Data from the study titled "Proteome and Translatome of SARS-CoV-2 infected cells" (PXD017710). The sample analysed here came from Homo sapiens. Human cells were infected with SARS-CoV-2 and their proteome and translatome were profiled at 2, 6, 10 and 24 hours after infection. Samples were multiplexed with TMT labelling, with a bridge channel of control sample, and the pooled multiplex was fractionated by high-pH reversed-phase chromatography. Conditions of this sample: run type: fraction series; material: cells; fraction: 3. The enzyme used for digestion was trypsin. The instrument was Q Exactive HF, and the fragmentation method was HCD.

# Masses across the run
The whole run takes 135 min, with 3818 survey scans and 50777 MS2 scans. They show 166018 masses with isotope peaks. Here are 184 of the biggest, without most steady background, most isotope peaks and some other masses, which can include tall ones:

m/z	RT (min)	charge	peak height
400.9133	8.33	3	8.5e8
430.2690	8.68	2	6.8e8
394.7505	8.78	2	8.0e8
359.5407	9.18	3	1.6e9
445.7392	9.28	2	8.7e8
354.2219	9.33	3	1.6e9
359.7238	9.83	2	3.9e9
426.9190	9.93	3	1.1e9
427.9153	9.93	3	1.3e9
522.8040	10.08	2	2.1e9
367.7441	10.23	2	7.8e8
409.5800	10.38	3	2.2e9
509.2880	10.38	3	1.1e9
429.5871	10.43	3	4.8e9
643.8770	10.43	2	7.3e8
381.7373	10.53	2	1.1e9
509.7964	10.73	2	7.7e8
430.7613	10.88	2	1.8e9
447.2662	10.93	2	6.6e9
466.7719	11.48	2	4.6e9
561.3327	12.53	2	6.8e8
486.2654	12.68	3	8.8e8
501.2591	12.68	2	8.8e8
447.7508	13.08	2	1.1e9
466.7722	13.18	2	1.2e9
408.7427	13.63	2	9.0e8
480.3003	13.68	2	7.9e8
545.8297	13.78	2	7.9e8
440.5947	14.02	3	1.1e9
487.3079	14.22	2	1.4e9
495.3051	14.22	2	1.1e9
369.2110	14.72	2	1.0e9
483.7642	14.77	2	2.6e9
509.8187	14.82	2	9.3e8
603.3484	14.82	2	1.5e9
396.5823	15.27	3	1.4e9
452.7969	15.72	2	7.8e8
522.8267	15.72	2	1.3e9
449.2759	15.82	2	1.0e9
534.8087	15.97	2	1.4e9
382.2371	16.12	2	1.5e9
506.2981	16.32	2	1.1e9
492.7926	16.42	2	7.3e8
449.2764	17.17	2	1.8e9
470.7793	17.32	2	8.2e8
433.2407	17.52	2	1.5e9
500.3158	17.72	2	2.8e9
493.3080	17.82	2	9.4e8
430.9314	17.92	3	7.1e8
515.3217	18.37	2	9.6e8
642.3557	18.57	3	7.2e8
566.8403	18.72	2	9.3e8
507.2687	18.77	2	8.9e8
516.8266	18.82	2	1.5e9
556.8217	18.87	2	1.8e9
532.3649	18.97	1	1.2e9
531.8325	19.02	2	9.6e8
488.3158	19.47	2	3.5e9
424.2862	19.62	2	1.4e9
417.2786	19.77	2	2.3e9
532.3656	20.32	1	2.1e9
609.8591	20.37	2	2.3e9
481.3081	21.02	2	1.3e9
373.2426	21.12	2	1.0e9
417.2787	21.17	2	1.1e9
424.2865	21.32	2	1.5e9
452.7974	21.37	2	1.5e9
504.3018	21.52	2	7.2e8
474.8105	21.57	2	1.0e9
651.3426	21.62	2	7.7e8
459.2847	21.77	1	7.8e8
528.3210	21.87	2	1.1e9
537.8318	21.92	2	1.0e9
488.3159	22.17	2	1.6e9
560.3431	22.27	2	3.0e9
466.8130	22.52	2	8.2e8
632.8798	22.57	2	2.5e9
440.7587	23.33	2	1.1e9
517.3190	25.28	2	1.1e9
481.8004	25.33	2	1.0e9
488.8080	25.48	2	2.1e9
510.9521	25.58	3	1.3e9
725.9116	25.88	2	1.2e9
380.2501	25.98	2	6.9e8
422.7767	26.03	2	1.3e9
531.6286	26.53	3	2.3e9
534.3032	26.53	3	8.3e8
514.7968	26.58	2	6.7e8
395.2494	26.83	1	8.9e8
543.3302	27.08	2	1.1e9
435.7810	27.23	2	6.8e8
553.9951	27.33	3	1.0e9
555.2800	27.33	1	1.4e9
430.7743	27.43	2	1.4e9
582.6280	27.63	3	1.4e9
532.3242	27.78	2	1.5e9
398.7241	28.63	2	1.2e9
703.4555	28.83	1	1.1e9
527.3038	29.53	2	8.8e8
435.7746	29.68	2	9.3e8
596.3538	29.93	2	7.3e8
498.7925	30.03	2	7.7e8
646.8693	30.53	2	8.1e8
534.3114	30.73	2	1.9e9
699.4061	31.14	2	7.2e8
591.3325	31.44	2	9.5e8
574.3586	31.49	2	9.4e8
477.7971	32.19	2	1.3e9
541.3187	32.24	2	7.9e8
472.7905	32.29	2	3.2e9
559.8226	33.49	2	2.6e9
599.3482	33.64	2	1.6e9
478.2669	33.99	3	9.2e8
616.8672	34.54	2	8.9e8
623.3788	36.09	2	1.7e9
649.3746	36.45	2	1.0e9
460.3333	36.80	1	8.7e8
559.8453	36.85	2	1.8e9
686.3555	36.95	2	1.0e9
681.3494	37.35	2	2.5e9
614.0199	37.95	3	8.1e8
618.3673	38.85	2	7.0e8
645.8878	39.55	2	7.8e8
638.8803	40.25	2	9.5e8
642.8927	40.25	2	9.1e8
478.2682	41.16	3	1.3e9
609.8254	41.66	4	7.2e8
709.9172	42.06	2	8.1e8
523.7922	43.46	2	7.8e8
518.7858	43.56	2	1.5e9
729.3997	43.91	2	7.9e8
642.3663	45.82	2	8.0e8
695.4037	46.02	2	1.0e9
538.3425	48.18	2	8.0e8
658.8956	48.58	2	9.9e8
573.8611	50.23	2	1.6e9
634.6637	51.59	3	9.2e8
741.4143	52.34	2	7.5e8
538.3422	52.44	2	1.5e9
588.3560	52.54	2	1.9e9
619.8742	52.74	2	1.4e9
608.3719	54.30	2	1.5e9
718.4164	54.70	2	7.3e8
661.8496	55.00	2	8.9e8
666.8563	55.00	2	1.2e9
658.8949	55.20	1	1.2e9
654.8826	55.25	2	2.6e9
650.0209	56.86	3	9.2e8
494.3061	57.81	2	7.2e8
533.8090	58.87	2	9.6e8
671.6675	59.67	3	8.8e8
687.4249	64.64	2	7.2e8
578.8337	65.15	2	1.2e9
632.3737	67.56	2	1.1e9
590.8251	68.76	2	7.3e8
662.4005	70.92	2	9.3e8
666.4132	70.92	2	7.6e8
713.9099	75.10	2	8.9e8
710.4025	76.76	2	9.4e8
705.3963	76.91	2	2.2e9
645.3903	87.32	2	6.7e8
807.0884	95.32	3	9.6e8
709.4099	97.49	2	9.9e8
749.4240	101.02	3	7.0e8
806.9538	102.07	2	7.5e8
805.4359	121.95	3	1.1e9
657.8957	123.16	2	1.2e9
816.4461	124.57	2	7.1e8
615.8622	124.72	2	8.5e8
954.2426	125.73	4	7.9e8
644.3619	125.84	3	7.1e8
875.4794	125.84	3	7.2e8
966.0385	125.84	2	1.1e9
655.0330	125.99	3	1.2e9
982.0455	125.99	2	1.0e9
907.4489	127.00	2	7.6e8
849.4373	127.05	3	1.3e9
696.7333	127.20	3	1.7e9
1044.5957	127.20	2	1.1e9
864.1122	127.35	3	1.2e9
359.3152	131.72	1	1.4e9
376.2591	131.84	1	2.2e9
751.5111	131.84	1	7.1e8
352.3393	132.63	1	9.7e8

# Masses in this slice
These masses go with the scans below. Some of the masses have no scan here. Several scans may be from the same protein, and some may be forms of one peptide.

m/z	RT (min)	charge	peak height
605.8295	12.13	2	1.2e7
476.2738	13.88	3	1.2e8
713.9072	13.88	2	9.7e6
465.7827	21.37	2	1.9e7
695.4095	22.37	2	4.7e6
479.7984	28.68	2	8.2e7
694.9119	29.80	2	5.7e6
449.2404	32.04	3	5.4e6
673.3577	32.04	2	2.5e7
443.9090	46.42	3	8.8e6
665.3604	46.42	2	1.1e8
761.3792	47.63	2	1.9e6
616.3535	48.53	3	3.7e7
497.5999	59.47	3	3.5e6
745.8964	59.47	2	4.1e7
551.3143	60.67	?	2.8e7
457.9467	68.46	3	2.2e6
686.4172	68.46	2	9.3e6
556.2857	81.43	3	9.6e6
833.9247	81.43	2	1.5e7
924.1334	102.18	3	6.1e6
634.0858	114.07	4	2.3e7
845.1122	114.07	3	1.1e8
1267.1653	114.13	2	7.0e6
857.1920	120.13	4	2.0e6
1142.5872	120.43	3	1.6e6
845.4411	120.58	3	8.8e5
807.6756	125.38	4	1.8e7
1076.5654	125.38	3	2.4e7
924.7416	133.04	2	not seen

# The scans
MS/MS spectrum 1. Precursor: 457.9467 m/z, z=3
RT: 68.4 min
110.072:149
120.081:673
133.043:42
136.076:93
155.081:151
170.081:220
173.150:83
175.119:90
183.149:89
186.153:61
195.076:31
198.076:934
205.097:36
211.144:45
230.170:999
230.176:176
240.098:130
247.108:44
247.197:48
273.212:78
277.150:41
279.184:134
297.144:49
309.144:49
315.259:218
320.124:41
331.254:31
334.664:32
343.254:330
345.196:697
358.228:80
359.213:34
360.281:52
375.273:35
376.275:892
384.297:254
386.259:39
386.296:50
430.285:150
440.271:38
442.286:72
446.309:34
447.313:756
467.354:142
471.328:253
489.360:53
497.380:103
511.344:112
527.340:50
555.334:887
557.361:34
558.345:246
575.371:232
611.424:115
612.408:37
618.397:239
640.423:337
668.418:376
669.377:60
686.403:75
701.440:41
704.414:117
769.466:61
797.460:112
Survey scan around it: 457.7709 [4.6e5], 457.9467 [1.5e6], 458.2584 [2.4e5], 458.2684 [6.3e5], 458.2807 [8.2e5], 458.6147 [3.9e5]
Sequence: (tmt)-LDPLEQAK(tmt) - high
Interpreted peaks:
- 230.17: cleaved tag
- 315.26: a1
- 343.25: b1
- 376.28: y1
- 430.29: a2
- 440.27: b2-H2O
- 447.31: y2
- 527.34: a3
- 555.33: b3
- 557.36: y3-H2O
- 558.35: y3-NH3
- 575.37: y3
- 640.42: a4
- 668.42: b4
- 686.40: y4-H2O
- 704.41: y4
- 769.47: a5
- 797.46: b5

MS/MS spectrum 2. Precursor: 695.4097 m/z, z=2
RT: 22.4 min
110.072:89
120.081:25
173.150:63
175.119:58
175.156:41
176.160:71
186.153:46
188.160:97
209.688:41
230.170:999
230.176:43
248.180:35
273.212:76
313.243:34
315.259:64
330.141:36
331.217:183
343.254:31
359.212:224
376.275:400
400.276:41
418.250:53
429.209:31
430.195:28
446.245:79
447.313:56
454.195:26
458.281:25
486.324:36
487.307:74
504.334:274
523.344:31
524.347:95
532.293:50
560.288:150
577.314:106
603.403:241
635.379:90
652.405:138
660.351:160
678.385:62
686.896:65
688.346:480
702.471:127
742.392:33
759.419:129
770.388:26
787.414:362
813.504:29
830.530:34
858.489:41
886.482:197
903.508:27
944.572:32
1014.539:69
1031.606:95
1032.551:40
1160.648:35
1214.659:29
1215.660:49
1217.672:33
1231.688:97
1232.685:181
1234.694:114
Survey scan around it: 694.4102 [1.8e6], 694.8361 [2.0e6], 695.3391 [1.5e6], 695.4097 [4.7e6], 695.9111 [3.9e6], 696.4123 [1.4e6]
Sequence: (tmt)-ESNQVVQK(tmt) - high
Interpreted peaks:
- 230.17: cleaved tag
- 330.14: internal SNQ
- 331.22: a1
- 359.21: b1
- 376.28: y1
- 418.25: a2
- 429.21: internal SNQV
- 446.25: b2
- 486.32: y2-H2O
- 487.31: y2-NH3
- 504.33: y2
- 532.29: a3
- 560.29: b3
- 603.40: y3
- 660.35: a4
- 686.90: precursor-NH3²⁺
- 688.35: b4
- 702.47: y4
- 759.42: a5
- 770.39: b5-NH3
- 787.41: b5
- 813.50: y5-NH3
- 830.53: y5
- 858.49: a6
- 886.48: b6
- 944.57: y6
- 1014.54: b7
- 1031.61: y7

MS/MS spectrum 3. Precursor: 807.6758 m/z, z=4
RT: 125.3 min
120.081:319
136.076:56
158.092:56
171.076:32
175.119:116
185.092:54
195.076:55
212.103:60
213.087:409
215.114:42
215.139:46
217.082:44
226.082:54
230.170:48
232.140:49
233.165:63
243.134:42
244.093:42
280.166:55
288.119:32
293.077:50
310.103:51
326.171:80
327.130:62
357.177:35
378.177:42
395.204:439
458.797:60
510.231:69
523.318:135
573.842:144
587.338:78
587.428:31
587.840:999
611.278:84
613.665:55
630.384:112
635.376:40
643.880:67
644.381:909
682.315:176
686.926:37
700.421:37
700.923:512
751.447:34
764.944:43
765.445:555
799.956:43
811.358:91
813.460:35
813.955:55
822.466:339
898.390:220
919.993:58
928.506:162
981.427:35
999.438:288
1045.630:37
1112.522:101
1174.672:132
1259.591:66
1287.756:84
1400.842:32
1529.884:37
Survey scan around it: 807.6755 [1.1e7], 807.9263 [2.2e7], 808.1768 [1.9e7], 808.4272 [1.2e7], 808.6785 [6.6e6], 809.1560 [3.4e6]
Sequence: (tmt)-K(tmt)LSEEEILENPDLFLTSEATDYGR - high
Interpreted peaks:
- 120.08: F immonium
- 136.08: Y immonium
- 158.09: y1-NH3
- 175.12: y1
- 185.09: internal PD-CO
- 212.10: internal NP
- 213.09: internal PD
- 215.11: y2-NH3
- 215.14: internal LT
- 217.08: internal SE
- 226.08: internal EN-H2O
- 230.17: cleaved tag
- 232.14: y2
- 243.13: internal EI
- 244.09: internal EN
- 288.12: internal SEA
- 326.17: internal PDL
- 327.13: internal NPD
- 357.18: internal LEN
- 378.18: y3-NH3
- 395.20: y3
- 458.80: b4²⁺
- 510.23: y4
- 523.32: b5²⁺
- 587.43: b1
- 587.84: b6²⁺
- 611.28: y5
- 635.38: b7-H2O²⁺
- 644.38: b7²⁺
- 682.32: y6
- 700.92: b8²⁺
- 765.45: b9²⁺
- 811.36: y7
- 813.46: b10-H2O²⁺
- 813.96: b10-NH3²⁺
- 822.47: b10²⁺
- 898.39: y8
- 919.99: b12-NH3²⁺
- 928.51: b12²⁺
- 981.43: y9-H2O
- 999.44: y9
- 1045.63: b5
- 1112.52: y10
- 1174.67: b6
- 1259.59: y11
- 1287.76: b7
- 1400.84: b8
- 1529.88: b9

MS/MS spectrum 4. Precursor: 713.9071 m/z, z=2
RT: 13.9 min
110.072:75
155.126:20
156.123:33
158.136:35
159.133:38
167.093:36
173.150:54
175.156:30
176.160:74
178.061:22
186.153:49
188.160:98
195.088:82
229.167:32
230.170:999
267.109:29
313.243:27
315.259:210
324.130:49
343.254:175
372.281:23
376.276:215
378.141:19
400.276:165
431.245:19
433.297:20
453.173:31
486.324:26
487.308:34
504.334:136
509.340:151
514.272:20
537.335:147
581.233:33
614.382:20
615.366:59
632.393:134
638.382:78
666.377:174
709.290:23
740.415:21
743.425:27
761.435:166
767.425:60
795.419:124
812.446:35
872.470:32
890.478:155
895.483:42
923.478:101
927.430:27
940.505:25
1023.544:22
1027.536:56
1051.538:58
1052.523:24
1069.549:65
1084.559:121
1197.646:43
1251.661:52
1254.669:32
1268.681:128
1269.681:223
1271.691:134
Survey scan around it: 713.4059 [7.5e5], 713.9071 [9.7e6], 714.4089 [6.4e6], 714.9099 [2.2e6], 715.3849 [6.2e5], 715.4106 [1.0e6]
Sequence: (tmt)-LGHEEQQK(tmt) - high
Interpreted peaks:
- 110.07: H immonium
- 167.09: internal GH-CO
- 195.09: internal GH
- 230.17: cleaved tag
- 267.11: internal HE
- 315.26: a1
- 324.13: internal GHE
- 343.25: b1
- 372.28: a2
- 376.28: y1
- 400.28: b2
- 453.17: internal GHEE
- 486.32: y2-H2O
- 487.31: y2-NH3
- 504.33: y2
- 509.34: a3
- 514.27: y6²⁺
- 537.34: b3
- 614.38: y3-H2O
- 615.37: y3-NH3
- 632.39: y3
- 638.38: a4
- 666.38: b4
- 743.43: y4-H2O
- 761.44: y4
- 767.43: a5
- 795.42: b5
- 872.47: y5-H2O
- 890.48: y5
- 895.48: a6
- 923.48: b6
- 1023.54: a7
- 1027.54: y6
- 1051.54: b7
- 1084.56: y7

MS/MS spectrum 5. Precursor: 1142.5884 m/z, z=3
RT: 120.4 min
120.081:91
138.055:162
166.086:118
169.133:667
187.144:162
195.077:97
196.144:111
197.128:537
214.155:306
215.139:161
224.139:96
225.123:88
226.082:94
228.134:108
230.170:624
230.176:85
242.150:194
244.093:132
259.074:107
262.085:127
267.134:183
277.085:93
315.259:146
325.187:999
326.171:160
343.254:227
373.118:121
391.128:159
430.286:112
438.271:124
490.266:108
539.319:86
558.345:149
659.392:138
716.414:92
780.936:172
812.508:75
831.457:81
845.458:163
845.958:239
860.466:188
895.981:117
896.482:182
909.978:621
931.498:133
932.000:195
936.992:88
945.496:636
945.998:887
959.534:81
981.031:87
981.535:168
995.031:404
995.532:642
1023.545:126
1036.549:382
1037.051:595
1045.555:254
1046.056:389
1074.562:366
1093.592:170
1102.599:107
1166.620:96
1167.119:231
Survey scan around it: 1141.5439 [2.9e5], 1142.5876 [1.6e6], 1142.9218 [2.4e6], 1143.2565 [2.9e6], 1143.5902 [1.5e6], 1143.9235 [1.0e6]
Sequence: (tmt)-LSQTSNVDK(tmt)EEEAVTIEM(ox)NEPVQLTF - high
Interpreted peaks:
- 120.08: F immonium
- 166.09: y1
- 230.17: cleaved tag
- 267.13: y2
- 315.26: a1
- 325.19: internal PVQ
- 326.17: internal EPV
- 343.25: b1
- 373.12: internal EM(ox)N-H2O
- 391.13: internal EM(ox)N
- 430.29: b2
- 438.27: internal PVQL
- 490.27: y4-H2O
- 539.32: internal PVQLT
- 558.35: b3
- 659.39: b4
- 716.41: b9²⁺
- 780.94: b10²⁺
- 845.46: b11²⁺
- 845.96: b11²⁺+i
- 860.47: b6
- 909.98: b12²⁺
- 945.50: b13²⁺
- 946.00: b13²⁺+i
- 959.53: b7
- 995.03: b14²⁺
- 995.53: b14²⁺+i
- 1036.55: b15-H2O²⁺
- 1037.05: b15-NH3²⁺
- 1045.56: b15²⁺
- 1046.06: b15²⁺+i
- 1074.56: b8
- 1093.59: b16-NH3²⁺
- 1166.62: b17²⁺
- 1167.12: b17²⁺+i

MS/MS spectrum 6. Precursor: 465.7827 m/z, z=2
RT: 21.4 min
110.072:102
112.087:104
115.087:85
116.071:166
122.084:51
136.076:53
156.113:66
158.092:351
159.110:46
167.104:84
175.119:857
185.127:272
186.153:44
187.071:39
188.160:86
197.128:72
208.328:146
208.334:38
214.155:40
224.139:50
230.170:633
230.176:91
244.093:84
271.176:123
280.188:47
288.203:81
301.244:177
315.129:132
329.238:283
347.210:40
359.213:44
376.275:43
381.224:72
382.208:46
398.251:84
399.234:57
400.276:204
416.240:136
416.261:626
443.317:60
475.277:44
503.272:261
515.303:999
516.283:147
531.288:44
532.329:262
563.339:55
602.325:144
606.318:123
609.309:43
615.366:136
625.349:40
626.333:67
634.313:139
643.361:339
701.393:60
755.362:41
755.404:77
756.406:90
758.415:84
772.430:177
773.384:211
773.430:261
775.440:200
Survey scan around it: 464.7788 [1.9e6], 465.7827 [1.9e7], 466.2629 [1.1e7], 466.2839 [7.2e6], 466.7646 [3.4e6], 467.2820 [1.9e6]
Sequence: (tmt)-EVGAGIR - low
Interpreted peaks:
- 112.09: R-NH3 immonium
- 158.09: y1-NH3
- 175.12: y1
- 230.17: cleaved tag
- 271.18: y2-NH3
- 288.20: y2
- 359.21: b1
- 398.25: y4-H2O
- 399.23: y4-NH3
- 416.26: y4
- 515.30: b3
- 615.37: a5
- 625.35: b5-H2O
- 643.36: b5

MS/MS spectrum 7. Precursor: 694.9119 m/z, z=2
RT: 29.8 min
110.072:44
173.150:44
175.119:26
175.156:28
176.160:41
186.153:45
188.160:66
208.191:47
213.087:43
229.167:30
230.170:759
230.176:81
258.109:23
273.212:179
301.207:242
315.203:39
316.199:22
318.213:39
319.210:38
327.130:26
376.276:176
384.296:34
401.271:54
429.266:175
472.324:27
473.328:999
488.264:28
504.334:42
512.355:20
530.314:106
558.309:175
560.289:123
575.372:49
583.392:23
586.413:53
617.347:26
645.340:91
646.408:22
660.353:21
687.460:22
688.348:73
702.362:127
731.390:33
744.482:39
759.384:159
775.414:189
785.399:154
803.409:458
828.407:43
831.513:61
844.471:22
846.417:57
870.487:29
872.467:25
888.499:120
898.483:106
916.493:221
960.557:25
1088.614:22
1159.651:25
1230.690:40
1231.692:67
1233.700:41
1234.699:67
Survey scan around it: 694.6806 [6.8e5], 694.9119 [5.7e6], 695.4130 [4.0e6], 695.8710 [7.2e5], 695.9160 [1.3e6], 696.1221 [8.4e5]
Sequence: (tmt)-AQESGTIPK(tmt) - high
Interpreted peaks:
- 230.17: cleaved tag
- 258.11: internal QE
- 273.21: a1
- 301.21: b1
- 376.28: y1
- 401.27: a2
- 429.27: b2
- 473.33: y2
- 530.31: a3
- 558.31: b3
- 586.41: y3
- 617.35: a4
- 645.34: b4
- 687.46: y4
- 702.36: b5
- 744.48: y5
- 775.41: a6
- 785.40: b6-H2O
- 803.41: b6
- 831.51: y6
- 888.50: a7
- 898.48: b7-H2O
- 916.49: b7
- 960.56: y7
- 1088.61: y8

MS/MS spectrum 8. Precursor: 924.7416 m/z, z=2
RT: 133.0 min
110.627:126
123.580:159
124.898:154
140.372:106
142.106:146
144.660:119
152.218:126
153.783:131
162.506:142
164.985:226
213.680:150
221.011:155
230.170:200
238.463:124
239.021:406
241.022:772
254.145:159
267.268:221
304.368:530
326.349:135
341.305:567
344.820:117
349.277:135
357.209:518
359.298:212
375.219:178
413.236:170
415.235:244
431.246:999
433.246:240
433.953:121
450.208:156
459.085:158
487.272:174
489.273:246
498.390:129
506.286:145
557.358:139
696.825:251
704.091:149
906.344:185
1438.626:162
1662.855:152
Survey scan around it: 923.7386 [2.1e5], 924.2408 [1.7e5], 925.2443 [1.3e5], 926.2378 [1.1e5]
Sequence: not identified

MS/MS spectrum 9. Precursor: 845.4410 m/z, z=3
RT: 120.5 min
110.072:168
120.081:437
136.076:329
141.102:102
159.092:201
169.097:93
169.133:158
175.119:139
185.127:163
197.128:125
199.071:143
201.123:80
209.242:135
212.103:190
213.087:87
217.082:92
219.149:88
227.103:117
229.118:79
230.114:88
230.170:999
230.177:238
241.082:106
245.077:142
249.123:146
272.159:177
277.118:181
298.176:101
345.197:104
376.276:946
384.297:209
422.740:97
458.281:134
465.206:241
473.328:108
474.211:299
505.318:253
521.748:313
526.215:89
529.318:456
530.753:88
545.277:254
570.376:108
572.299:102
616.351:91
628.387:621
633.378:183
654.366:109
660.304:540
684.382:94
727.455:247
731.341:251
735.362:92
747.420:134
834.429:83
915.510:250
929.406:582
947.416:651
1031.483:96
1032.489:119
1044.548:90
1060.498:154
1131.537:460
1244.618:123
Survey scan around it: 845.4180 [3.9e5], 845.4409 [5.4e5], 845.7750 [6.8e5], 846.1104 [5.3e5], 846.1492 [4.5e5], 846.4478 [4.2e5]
Sequence: (tmt)-AEDN(deam)ADTLALVFEAPNQEK(tmt) - high
Interpreted peaks:
- 120.08: F immonium
- 230.17: cleaved tag
- 376.28: y1
- 422.74: y5²⁺
- 505.32: y2
- 545.28: b3
- 616.35: y3-NH3
- 633.38: y3
- 660.30: b4
- 731.34: b5
- 747.42: y4
- 915.51: y6
- 929.41: b7-H2O
- 947.42: b7
- 1044.55: y7
- 1060.50: b8
- 1131.54: b9
- 1244.62: b10

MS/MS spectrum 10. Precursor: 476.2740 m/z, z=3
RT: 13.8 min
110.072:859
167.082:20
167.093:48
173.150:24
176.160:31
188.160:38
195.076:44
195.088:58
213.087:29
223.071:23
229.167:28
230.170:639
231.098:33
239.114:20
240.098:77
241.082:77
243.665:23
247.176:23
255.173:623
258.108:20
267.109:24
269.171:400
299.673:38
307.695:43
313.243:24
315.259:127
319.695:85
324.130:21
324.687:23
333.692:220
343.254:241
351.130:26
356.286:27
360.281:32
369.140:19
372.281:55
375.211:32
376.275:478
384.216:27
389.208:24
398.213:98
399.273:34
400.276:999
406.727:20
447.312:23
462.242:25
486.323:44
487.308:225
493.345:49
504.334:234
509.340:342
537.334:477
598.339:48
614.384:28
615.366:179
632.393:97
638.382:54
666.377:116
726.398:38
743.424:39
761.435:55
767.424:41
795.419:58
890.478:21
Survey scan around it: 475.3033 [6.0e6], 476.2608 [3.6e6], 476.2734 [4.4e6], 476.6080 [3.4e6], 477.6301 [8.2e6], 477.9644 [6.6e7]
Same neutral mass as scan 4, in a different charge state and at about the same time. The peaks in common include that scan's b3, b4, b5, y1, y2, y3, y4 and y5.
Sequence: (tmt)-LGHEEQQK(tmt) - high
Interpreted peaks:
- 110.07: H immonium
- 167.09: internal GH-CO
- 195.09: internal GH
- 230.17: cleaved tag
- 239.11: internal HE-CO
- 240.10: internal EQ-H2O
- 258.11: internal EQ
- 267.11: internal HE
- 269.17: b3²⁺
- 315.26: a1
- 324.13: internal GHE
- 324.69: b4-H2O²⁺
- 333.69: b4²⁺
- 343.25: b1
- 372.28: a2
- 376.28: y1
- 389.21: b5-H2O²⁺
- 398.21: b5²⁺
- 400.28: b2
- 462.24: b6²⁺
- 486.32: y2-H2O
- 487.31: y2-NH3
- 504.33: y2
- 509.34: a3
- 537.33: b3
- 614.38: y3-H2O
- 615.37: y3-NH3
- 632.39: y3
- 638.38: a4
- 666.38: b4
- 743.42: y4-H2O
- 761.44: y4
- 767.42: a5
- 795.42: b5
- 890.48: y5

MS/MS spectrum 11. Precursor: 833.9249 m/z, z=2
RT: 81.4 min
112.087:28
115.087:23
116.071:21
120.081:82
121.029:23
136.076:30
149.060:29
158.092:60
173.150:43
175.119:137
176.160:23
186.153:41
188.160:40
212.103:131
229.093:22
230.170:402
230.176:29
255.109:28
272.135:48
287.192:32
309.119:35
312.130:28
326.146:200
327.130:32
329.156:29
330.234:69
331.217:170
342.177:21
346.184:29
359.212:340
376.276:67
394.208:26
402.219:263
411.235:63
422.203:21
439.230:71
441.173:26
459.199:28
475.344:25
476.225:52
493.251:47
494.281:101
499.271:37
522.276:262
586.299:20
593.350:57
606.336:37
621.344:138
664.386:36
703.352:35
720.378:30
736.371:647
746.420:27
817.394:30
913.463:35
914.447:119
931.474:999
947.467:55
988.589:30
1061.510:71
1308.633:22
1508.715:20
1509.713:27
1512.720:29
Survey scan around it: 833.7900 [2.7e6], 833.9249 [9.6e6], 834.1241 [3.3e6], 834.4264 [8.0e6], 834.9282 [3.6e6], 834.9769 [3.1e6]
Sequence: (tmt)-EYVDPNNIFGNR - high
Interpreted peaks:
- 112.09: R-NH3 immonium
- 120.08: F immonium
- 136.08: Y immonium
- 158.09: y1-NH3
- 175.12: y1
- 212.10: internal PN
- 229.09: internal NN
- 230.17: cleaved tag
- 272.14: y2-NH3
- 326.15: internal PNN
- 327.13: internal DPN
- 329.16: y3-NH3
- 331.22: a1
- 342.18: internal NNI
- 346.18: y3
- 359.21: b1
- 439.23: internal PNNI
- 441.17: internal DPNN
- 476.23: y4-NH3
- 493.25: y4
- 494.28: a2
- 522.28: b2
- 586.30: internal PNNIF
- 593.35: a3
- 606.34: y5
- 621.34: b3
- 703.35: y6-NH3
- 720.38: y6
- 736.37: b4
- 817.39: y7-NH3
- 914.45: y8-NH3
- 931.47: y8
- 947.47: b6
- 1061.51: b7
- 1308.63: y11

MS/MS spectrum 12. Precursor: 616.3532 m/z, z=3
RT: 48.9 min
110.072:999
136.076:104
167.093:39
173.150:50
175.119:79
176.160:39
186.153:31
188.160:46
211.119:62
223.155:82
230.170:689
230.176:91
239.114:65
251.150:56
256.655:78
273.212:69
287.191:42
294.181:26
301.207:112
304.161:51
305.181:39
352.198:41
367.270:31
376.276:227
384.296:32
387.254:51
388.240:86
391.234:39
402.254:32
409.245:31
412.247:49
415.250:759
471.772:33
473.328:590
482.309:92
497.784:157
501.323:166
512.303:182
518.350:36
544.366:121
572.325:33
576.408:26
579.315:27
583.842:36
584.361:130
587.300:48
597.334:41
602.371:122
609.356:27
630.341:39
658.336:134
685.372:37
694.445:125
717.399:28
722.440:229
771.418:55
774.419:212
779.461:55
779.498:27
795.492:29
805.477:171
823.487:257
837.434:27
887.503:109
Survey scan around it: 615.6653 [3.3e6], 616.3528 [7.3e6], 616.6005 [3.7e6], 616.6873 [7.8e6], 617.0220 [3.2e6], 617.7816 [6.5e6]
Sequence: (tmt)-ANPPITHLGDEPK(tmt) - high
Interpreted peaks:
- 110.07: H immonium
- 211.12: internal TH-CO
- 223.16: internal HL-CO
- 230.17: cleaved tag
- 239.11: internal TH
- 251.15: internal HL
- 273.21: a1
- 301.21: b1
- 352.20: internal ITH
- 376.28: y1
- 387.25: a2
- 409.25: internal PPIT
- 415.25: b2
- 471.77: b7-H2O²⁺
- 473.33: y2
- 512.30: b3
- 584.36: y3-H2O
- 602.37: y3
- 609.36: b4
- 694.45: a5
- 717.40: y4
- 722.44: b5
- 774.42: y5
- 795.49: a6
- 805.48: b6-H2O
- 823.49: b6
- 887.50: y6

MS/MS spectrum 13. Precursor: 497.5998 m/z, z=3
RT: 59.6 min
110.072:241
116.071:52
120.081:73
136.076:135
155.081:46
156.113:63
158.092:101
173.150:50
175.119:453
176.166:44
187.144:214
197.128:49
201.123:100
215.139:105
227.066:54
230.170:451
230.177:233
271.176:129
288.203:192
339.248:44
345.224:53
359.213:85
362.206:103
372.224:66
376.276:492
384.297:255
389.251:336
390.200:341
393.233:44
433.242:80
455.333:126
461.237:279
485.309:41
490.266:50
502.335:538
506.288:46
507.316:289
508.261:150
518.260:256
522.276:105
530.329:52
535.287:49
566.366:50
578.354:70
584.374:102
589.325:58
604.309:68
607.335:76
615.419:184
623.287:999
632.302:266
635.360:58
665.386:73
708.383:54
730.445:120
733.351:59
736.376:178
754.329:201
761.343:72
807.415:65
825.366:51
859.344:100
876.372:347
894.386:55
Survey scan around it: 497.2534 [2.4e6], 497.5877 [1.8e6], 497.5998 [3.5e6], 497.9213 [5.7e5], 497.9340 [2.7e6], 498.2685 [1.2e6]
Sequence: (tmt)-C(cam)AGNEDIITLR - high
Interpreted peaks:
- 158.09: y1-NH3
- 175.12: y1
- 187.14: internal IT-CO
- 197.13: internal IT-H2O
- 215.14: internal IT
- 230.17: cleaved tag
- 271.18: y2-NH3
- 288.20: y2
- 362.21: a1
- 372.22: y3-NH3
- 389.25: y3
- 390.20: b1
- 433.24: a2
- 461.24: b2
- 485.31: y4-NH3
- 490.27: a3
- 502.34: y4
- 518.26: b3
- 604.31: a4
- 615.42: y5
- 632.30: b4
- 730.45: y6
- 733.35: a5
- 761.34: b5
- 859.34: b6-NH3
- 876.37: b6
Probable second peptide in the scan: (tmt)-YDDMASAMK(tmt) (3+), giving y1 376.28, y2 507.32, b2 508.26, y3 578.35, b3 623.29, y4 665.39, b4 754.33, b5 825.37

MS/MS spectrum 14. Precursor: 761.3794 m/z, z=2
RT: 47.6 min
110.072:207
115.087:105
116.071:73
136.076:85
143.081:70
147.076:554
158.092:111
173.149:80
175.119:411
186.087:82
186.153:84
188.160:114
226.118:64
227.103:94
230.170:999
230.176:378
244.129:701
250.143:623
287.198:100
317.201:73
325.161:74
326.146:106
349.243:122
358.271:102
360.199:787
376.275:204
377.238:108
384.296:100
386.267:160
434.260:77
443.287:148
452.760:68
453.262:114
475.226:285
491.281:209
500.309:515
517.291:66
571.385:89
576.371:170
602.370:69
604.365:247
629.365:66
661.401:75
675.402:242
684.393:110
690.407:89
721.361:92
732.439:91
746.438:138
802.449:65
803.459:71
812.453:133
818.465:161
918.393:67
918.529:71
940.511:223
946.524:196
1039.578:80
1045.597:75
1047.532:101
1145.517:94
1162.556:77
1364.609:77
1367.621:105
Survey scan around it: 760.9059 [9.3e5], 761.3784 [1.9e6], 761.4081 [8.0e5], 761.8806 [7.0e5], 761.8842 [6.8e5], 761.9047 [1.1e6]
Sequence: (tmt)-FGGLAAGEDN(deam)GQR - high
Interpreted peaks:
- 158.09: y1-NH3
- 175.12: y1
- 230.17: cleaved tag
- 349.24: a1
- 360.20: y3
- 377.24: b1
- 434.26: b2
- 475.23: y4
- 491.28: b3
- 576.37: a4
- 604.37: b4
- 675.40: b5
- 746.44: b6
- 803.46: b7
- 918.39: y9
- 1047.53: b9
- 1145.52: y12
- 1162.56: b10

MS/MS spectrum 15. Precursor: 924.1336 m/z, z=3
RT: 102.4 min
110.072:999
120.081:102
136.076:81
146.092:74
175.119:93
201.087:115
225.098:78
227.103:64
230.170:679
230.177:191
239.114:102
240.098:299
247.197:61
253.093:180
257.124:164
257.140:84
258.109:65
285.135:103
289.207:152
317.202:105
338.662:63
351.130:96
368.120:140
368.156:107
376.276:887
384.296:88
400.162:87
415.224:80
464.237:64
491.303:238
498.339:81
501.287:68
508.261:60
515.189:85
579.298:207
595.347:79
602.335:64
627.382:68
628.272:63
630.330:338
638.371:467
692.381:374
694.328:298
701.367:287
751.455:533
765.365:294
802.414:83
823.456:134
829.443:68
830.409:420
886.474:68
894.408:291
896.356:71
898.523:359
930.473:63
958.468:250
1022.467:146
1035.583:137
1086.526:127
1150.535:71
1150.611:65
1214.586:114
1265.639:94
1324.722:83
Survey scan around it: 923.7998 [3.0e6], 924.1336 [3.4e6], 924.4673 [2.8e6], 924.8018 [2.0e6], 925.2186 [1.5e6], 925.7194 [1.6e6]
Sequence: (tmt)-DYALHVGDGSSDPEVLLNIENQR - medium
Interpreted peaks:
- 110.07: H immonium
- 136.08: Y immonium
- 175.12: y1
- 230.17: cleaved tag
- 317.20: a1
- 415.22: b5²⁺
- 508.26: b2
- 579.30: b3
- 692.38: b4
- 829.44: b5
- 886.47: y7
- 1324.72: y11

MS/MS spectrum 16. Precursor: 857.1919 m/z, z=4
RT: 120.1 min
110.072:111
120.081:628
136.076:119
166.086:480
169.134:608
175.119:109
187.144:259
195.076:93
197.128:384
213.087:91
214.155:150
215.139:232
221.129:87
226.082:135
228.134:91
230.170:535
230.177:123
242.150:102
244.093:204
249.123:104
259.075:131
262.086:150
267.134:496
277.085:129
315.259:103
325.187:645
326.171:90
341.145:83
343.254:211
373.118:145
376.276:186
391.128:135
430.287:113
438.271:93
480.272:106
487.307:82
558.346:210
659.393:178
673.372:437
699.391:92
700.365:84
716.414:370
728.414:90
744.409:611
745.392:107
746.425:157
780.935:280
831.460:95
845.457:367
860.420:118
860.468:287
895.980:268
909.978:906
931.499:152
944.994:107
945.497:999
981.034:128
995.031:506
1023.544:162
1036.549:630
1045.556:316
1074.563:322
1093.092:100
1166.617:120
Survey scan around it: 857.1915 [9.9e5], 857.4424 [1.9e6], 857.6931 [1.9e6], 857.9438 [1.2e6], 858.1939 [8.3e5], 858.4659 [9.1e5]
The same neutral mass as scan 5, at another charge and at about the same time. Recurring here: that scan's b11²⁺, b12²⁺, b13²⁺, b14²⁺, b15²⁺, b17²⁺, y1 and y2.
Sequence: (tmt)-LSQTSNVDK(tmt)EEEAVTIEM(ox)NEPVQLTF - high
Interpreted peaks:
- 120.08: F immonium
- 166.09: y1
- 169.13: internal PV-CO
- 187.14: internal TI-CO
- 197.13: internal PV
- 214.16: internal QL-CO
- 215.14: internal TI
- 226.08: internal NE-H2O
- 228.13: internal VQ
- 230.17: cleaved tag
- 242.15: internal QL
- 244.09: internal NE
- 249.12: y2-H2O
- 259.08: internal EM(ox)-H2O
- 262.09: internal M(ox)N
- 267.13: y2
- 277.09: internal EM(ox)
- 315.26: a1
- 325.19: internal PVQ
- 326.17: internal EPV
- 341.15: internal NEP
- 343.25: b1
- 373.12: internal EM(ox)N-H2O
- 391.13: internal EM(ox)N
- 430.29: b2
- 438.27: internal PVQL
- 487.31: internal K(tmt)E
- 558.35: b3
- 659.39: b4
- 716.41: b9²⁺
- 728.41: b5-H2O
- 745.39: internal K(tmt)EEE
- 746.43: b5
- 780.94: b10²⁺
- 845.46: b11²⁺
- 860.47: b6
- 909.98: b12²⁺
- 945.50: b13²⁺
- 995.03: b14²⁺
- 1036.55: b15-H2O²⁺
- 1045.56: b15²⁺
- 1074.56: b8
- 1093.09: b16-H2O²⁺
- 1166.62: b17²⁺

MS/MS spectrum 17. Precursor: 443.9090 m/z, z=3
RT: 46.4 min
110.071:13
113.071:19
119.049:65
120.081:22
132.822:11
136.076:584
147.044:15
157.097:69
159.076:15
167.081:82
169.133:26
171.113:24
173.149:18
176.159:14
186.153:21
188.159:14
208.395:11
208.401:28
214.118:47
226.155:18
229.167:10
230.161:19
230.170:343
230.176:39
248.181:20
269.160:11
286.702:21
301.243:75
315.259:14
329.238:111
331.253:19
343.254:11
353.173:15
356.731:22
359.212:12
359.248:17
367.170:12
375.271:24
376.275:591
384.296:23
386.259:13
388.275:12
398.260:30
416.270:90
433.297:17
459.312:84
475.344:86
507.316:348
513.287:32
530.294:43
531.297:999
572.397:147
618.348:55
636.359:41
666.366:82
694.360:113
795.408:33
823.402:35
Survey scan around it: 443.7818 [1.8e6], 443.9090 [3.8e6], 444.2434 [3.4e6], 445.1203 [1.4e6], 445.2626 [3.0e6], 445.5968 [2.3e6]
Sequence: (tmt)-VSDYEMK(tmt) - high
Interpreted peaks:
- 136.08: Y immonium
- 230.17: cleaved tag
- 301.24: a1
- 329.24: b1
- 359.25: y1-NH3
- 376.28: y1
- 388.28: a2
- 398.26: b2-H2O
- 416.27: b2
- 507.32: y2
- 513.29: b3-H2O
- 531.30: b3
- 618.35: y3-H2O
- 636.36: y3
- 666.37: a4
- 694.36: b4
- 795.41: a5
- 823.40: b5

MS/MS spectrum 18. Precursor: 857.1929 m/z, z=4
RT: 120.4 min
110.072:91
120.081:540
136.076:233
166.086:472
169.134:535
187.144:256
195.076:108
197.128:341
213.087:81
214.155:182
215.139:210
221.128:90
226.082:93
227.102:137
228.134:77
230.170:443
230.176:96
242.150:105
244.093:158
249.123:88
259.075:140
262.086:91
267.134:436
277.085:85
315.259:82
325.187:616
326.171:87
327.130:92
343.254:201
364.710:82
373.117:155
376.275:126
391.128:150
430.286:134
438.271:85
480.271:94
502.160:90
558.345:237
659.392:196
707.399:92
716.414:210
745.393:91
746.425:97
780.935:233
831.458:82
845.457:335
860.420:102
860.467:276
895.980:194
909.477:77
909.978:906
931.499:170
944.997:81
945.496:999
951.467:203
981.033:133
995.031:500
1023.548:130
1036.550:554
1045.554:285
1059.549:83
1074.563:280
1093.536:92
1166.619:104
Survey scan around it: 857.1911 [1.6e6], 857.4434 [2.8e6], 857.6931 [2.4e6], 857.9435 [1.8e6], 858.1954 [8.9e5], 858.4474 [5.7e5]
Same neutral mass as scan 5, at another charge and at about the same time. Shared peaks include that scan's b11²⁺, b12²⁺, b13²⁺, b14²⁺, b15²⁺, b17²⁺, y1 and y2.
Sequence: (tmt)-LSQTSNVDK(tmt)EEEAVTIEM(ox)NEPVQLTF - high
Interpreted peaks:
- 120.08: F immonium
- 166.09: y1
- 169.13: internal PV-CO
- 187.14: internal TI-CO
- 197.13: internal PV
- 214.16: internal QL-CO
- 215.14: internal TI
- 226.08: internal NE-H2O
- 227.10: internal EP
- 228.13: internal VQ
- 230.17: cleaved tag
- 242.15: internal QL
- 244.09: internal NE
- 249.12: y2-H2O
- 259.08: internal EM(ox)-H2O
- 262.09: internal M(ox)N
- 267.13: y2
- 277.09: internal EM(ox)
- 315.26: a1
- 325.19: internal PVQ
- 326.17: internal EPV
- 343.25: b1
- 373.12: internal EM(ox)N-H2O
- 391.13: internal EM(ox)N
- 430.29: b2
- 438.27: internal PVQL
- 558.35: b3
- 659.39: b4
- 716.41: b9²⁺
- 745.39: internal K(tmt)EEE
- 746.43: b5
- 780.94: b10²⁺
- 845.46: b11²⁺
- 860.47: b6
- 909.98: b12²⁺
- 945.50: b13²⁺
- 995.03: b14²⁺
- 1036.55: b15-H2O²⁺
- 1045.55: b15²⁺
- 1074.56: b8
- 1166.62: b17²⁺

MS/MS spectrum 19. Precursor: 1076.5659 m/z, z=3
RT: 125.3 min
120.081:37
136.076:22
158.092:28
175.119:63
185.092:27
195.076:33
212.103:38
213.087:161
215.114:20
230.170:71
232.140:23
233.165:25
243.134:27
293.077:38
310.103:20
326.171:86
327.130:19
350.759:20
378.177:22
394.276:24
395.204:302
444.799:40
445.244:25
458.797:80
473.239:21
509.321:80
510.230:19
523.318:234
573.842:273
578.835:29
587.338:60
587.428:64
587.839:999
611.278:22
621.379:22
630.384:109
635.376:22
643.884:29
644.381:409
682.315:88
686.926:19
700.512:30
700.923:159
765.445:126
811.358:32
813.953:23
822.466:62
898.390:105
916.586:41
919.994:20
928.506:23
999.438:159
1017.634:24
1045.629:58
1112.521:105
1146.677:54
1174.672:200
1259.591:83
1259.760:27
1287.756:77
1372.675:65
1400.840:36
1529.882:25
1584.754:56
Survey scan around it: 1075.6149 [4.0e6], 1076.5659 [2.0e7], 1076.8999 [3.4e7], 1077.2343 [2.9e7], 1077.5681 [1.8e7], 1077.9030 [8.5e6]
Same neutral mass as scan 3, in a different charge state and at about the same time. Shared peaks include scan 3's y4, y5, y6, y7, y8, y9, y10 and y11.
Sequence: (tmt)-K(tmt)LSEEEILENPDLFLTSEATDYGR - high
Interpreted peaks:
- 120.08: F immonium
- 136.08: Y immonium
- 158.09: y1-NH3
- 175.12: y1
- 185.09: internal PD-CO
- 212.10: internal NP
- 213.09: internal PD
- 215.11: y2-NH3
- 230.17: cleaved tag
- 232.14: y2
- 243.13: internal EI
- 326.17: internal PDL
- 327.13: internal NPD
- 350.76: b2²⁺
- 378.18: y3-NH3
- 394.28: b3²⁺
- 395.20: y3
- 458.80: b4²⁺
- 473.24: internal PDLF
- 510.23: y4
- 523.32: b5²⁺
- 578.84: b6-H2O²⁺
- 587.43: b1
- 587.84: b6²⁺
- 611.28: y5
- 635.38: b7-H2O²⁺
- 644.38: b7²⁺
- 682.32: y6
- 700.51: b2
- 700.92: b8²⁺
- 765.45: b9²⁺
- 811.36: y7
- 813.95: b10-NH3²⁺
- 822.47: b10²⁺
- 898.39: y8
- 916.59: b4
- 919.99: b12-NH3²⁺
- 928.51: b12²⁺
- 999.44: y9
- 1017.63: a5
- 1045.63: b5
- 1112.52: y10
- 1146.68: a6
- 1174.67: b6
- 1259.59: y11
- 1259.76: a7
- 1287.76: b7
- 1372.68: y12
- 1400.84: b8
- 1529.88: b9
- 1584.75: y14

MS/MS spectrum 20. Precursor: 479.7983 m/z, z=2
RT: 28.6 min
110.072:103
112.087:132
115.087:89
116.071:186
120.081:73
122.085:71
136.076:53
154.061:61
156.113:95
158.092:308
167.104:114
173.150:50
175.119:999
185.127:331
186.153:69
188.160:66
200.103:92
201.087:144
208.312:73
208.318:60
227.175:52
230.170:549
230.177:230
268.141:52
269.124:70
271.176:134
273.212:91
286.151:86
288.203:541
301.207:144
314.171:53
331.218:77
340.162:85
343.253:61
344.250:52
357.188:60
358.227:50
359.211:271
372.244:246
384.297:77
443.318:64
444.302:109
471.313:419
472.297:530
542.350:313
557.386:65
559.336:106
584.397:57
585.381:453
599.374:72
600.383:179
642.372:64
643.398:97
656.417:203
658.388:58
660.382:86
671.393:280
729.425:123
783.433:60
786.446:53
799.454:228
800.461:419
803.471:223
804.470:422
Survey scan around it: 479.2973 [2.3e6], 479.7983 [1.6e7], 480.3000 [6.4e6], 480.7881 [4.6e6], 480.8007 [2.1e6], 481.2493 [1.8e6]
Sequence: (tmt)-AAVAELR - fairly high
Interpreted peaks:
- 112.09: R-NH3 immonium
- 158.09: y1-NH3
- 175.12: y1
- 230.17: cleaved tag
- 271.18: y2-NH3
- 273.21: a1
- 288.20: y2
- 301.21: b1
- 314.17: internal AEL
- 344.25: a2
- 372.24: b2
- 443.32: a3
- 471.31: b3
- 542.35: b4
- 643.40: a5
- 658.39: y6
- 671.39: b5

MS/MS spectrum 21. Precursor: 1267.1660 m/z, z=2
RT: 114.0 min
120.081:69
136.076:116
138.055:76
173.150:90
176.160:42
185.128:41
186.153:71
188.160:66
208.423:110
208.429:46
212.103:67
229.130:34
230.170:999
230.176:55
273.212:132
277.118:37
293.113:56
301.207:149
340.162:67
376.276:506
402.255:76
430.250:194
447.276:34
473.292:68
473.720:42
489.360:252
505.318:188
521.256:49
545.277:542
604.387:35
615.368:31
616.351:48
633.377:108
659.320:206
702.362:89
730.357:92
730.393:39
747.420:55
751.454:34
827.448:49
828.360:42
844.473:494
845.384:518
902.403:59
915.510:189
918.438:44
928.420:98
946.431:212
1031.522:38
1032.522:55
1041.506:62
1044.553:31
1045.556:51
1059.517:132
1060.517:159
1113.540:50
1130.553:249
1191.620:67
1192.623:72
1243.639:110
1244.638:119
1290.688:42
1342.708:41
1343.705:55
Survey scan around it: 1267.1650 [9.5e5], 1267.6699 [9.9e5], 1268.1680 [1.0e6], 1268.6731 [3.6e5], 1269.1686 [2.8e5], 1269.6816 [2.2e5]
Compared with scan 9, this peptide measures about 0.98 Da lighter. Recurring here: that scan's b3, y1, y2, y3, y4, y6 and y7. Shifted by that mass: scan 9's b4 to 659.32, b5 to 730.36, b7 to 946.43, b8 to 1059.52, b9 to 1130.55.
Sequence: (tmt)-AEDNADTLALVFEAPNQEK(tmt) - high
Interpreted peaks:
- 120.08: F immonium
- 185.13: internal LA
- 212.10: internal PN
- 230.17: cleaved tag
- 273.21: a1
- 277.12: internal FE
- 301.21: b1
- 340.16: internal PNQ
- 376.28: y1
- 402.26: a2
- 430.25: b2
- 505.32: y2
- 545.28: b3
- 615.37: y3-H2O
- 616.35: y3-NH3
- 633.38: y3
- 659.32: b4
- 702.36: a5
- 730.36: b5
- 730.39: y4-NH3
- 747.42: y4
- 827.45: y5-NH3
- 828.36: b6-NH3
- 844.47: y5
- 845.38: b6
- 915.51: y6
- 918.44: a7
- 928.42: b7-H2O
- 946.43: b7
- 1031.52: a8
- 1041.51: b8-H2O
- 1044.55: y7
- 1059.52: b8
- 1060.52: b8+i
- 1130.55: b9
- 1191.62: y8
- 1192.62: y8+i
- 1243.64: b10
- 1244.64: b10+i
- 1290.69: y9
- 1342.71: b11
- 1343.71: b11+i

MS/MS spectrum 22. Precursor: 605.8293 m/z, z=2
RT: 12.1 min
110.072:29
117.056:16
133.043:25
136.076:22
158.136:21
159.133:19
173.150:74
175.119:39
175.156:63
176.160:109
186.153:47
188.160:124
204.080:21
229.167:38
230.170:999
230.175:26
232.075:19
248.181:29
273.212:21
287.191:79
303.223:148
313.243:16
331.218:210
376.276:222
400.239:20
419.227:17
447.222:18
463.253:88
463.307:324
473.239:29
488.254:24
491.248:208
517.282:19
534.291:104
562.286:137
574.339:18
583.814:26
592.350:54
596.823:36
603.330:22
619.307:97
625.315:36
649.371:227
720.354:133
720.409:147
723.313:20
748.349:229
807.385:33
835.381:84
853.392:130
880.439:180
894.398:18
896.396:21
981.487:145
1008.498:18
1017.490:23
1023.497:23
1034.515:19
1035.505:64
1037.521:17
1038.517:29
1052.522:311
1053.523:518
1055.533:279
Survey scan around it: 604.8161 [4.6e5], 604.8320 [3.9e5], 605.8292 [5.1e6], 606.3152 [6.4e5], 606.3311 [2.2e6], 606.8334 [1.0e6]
Sequence: (tmt)-TC(cam)AGESK(tmt) - high
Interpreted peaks:
- 133.04: C(cam) immonium
- 230.17: cleaved tag
- 303.22: a1
- 331.22: b1
- 376.28: y1
- 463.25: a2
- 463.31: y2
- 473.24: b2-H2O
- 491.25: b2
- 534.29: a3
- 562.29: b3
- 574.34: y3-H2O
- 592.35: y3
- 596.82: precursor-H2O²⁺
- 619.31: b4
- 649.37: y4
- 720.35: a5
- 720.41: y5
- 748.35: b5
- 807.39: a6
- 835.38: b6
- 880.44: y6

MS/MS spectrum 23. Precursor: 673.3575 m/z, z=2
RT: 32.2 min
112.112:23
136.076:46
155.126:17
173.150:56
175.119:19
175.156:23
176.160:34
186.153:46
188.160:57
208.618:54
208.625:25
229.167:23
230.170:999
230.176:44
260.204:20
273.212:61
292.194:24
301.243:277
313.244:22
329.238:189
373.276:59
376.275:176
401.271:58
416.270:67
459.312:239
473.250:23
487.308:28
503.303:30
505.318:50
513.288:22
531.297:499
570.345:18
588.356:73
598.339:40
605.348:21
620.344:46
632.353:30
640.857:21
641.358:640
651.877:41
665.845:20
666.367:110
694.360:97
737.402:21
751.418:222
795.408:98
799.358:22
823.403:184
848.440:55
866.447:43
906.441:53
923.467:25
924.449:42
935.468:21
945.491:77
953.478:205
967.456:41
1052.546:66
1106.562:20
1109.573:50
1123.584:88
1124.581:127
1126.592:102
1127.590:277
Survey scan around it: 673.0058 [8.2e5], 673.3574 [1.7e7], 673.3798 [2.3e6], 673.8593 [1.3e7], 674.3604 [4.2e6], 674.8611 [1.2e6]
Relative to scan 17, the neutral mass is about 16.00 Da heavier. Recurring here: scan 17's b1, b2, b3, b4, b5 and y1.
Sequence: (tmt)-VSDYEM(ox)K(tmt) - high
Interpreted peaks:
- 136.08: Y immonium
- 230.17: cleaved tag
- 301.24: a1
- 329.24: b1
- 376.28: y1
- 416.27: b2
- 459.31: y2-CH4SO
- 503.30: a3
- 513.29: b3-H2O
- 531.30: b3
- 588.36: y3-CH4SO
- 641.36: precursor-CH4SO²⁺
- 666.37: a4
- 694.36: b4
- 751.42: y4-CH4SO
- 795.41: a5
- 823.40: b5
- 866.45: y5-CH4SO
- 906.44: b6-CH4SO
- 953.48: y6-CH4SO

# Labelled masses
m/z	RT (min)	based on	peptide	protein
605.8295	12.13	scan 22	(tmt)-TC(cam)AGESK(tmt)	SVIL
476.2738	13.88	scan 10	(tmt)-LGHEEQQK(tmt)	RCN2
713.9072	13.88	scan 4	(tmt)-LGHEEQQK(tmt)	RCN2
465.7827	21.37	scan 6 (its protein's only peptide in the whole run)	(tmt)-EVGAGIR (uncertain)	AKR1E2, if the peptide is right (rests on one peptide)
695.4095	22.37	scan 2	(tmt)-ESNQVVQK(tmt)	EVI5
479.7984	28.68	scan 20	(tmt)-AAVAELR	EVI5 (or a close relative)
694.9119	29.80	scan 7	(tmt)-AQESGTIPK(tmt)	AGPS
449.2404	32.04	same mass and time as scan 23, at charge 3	(tmt)-VSDYEM(ox)K(tmt)	PCNA
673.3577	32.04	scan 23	(tmt)-VSDYEM(ox)K(tmt)	PCNA
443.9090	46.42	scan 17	(tmt)-VSDYEMK(tmt)	PCNA
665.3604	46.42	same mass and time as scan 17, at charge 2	(tmt)-VSDYEMK(tmt)	PCNA
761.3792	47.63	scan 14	(tmt)-FGGLAAGEDN(deam)GQR	AGPS
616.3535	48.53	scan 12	(tmt)-ANPPITHLGDEPK(tmt)	SVIL
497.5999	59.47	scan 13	(tmt)-C(cam)AGNEDIITLR	PCNA
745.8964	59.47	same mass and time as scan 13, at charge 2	(tmt)-C(cam)AGNEDIITLR	PCNA
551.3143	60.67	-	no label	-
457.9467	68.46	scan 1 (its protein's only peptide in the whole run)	(tmt)-LDPLEQAK(tmt)	C1D (rests on one peptide)
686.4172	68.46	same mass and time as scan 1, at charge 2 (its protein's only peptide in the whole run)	(tmt)-LDPLEQAK(tmt)	C1D (rests on one peptide)
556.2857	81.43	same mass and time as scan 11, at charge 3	(tmt)-EYVDPNNIFGNR	AGPS
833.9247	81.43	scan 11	(tmt)-EYVDPNNIFGNR	AGPS
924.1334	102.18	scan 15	(tmt)-DYALHVGDGSSDPEVLLNIENQR (uncertain)	SVIL, if the peptide is right
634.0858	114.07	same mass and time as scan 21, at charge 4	(tmt)-AEDNADTLALVFEAPNQEK(tmt)	PCNA
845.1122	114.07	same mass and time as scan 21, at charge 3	(tmt)-AEDNADTLALVFEAPNQEK(tmt)	PCNA
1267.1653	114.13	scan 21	(tmt)-AEDNADTLALVFEAPNQEK(tmt)	PCNA
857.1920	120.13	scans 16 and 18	(tmt)-LSQTSNVDK(tmt)EEEAVTIEM(ox)NEPVQLTF	PCNA
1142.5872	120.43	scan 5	(tmt)-LSQTSNVDK(tmt)EEEAVTIEM(ox)NEPVQLTF	PCNA
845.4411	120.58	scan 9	(tmt)-AEDN(deam)ADTLALVFEAPNQEK(tmt)	PCNA
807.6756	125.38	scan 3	(tmt)-K(tmt)LSEEEILENPDLFLTSEATDYGR	RCN2
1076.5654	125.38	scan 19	(tmt)-K(tmt)LSEEEILENPDLFLTSEATDYGR	RCN2
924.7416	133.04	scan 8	no label	-

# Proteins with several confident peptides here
- Scans 2 and 20: 2 peptides of Ecotropic viral integration site 5 protein homolog (EVI5, O60447). These scans cover residues 659-665 and 789-796 of its 810 residues. 1 of the peptides could also come from a close relative.
- Scans 3, 4, 10 and 19: 2 peptides of Reticulocalbin-2 (RCN2, Q14257). These scans cover residues 57-64 and 282-305 of its 317 residues.
- Scans 5, 9, 13, 16, 17, 18, 21 and 23: 4 peptides of Proliferating cell nuclear antigen (PCNA, P12004). These scans cover residues 81-117 and 182-207 of its 261 residues.
- Scans 7, 11 and 14: 3 peptides of Alkyldihydroxyacetonephosphate synthase, peroxisomal (AGPS, O00116). These scans cover residues 77-85, 491-503 and 644-655 of its 658 residues.
- Scans 12 and 22: 2 peptides of Supervillin (SVIL, O95425). These scans cover residues 177-183 and 1004-1016 of its 2214 residues. Scan 15 may belong here too.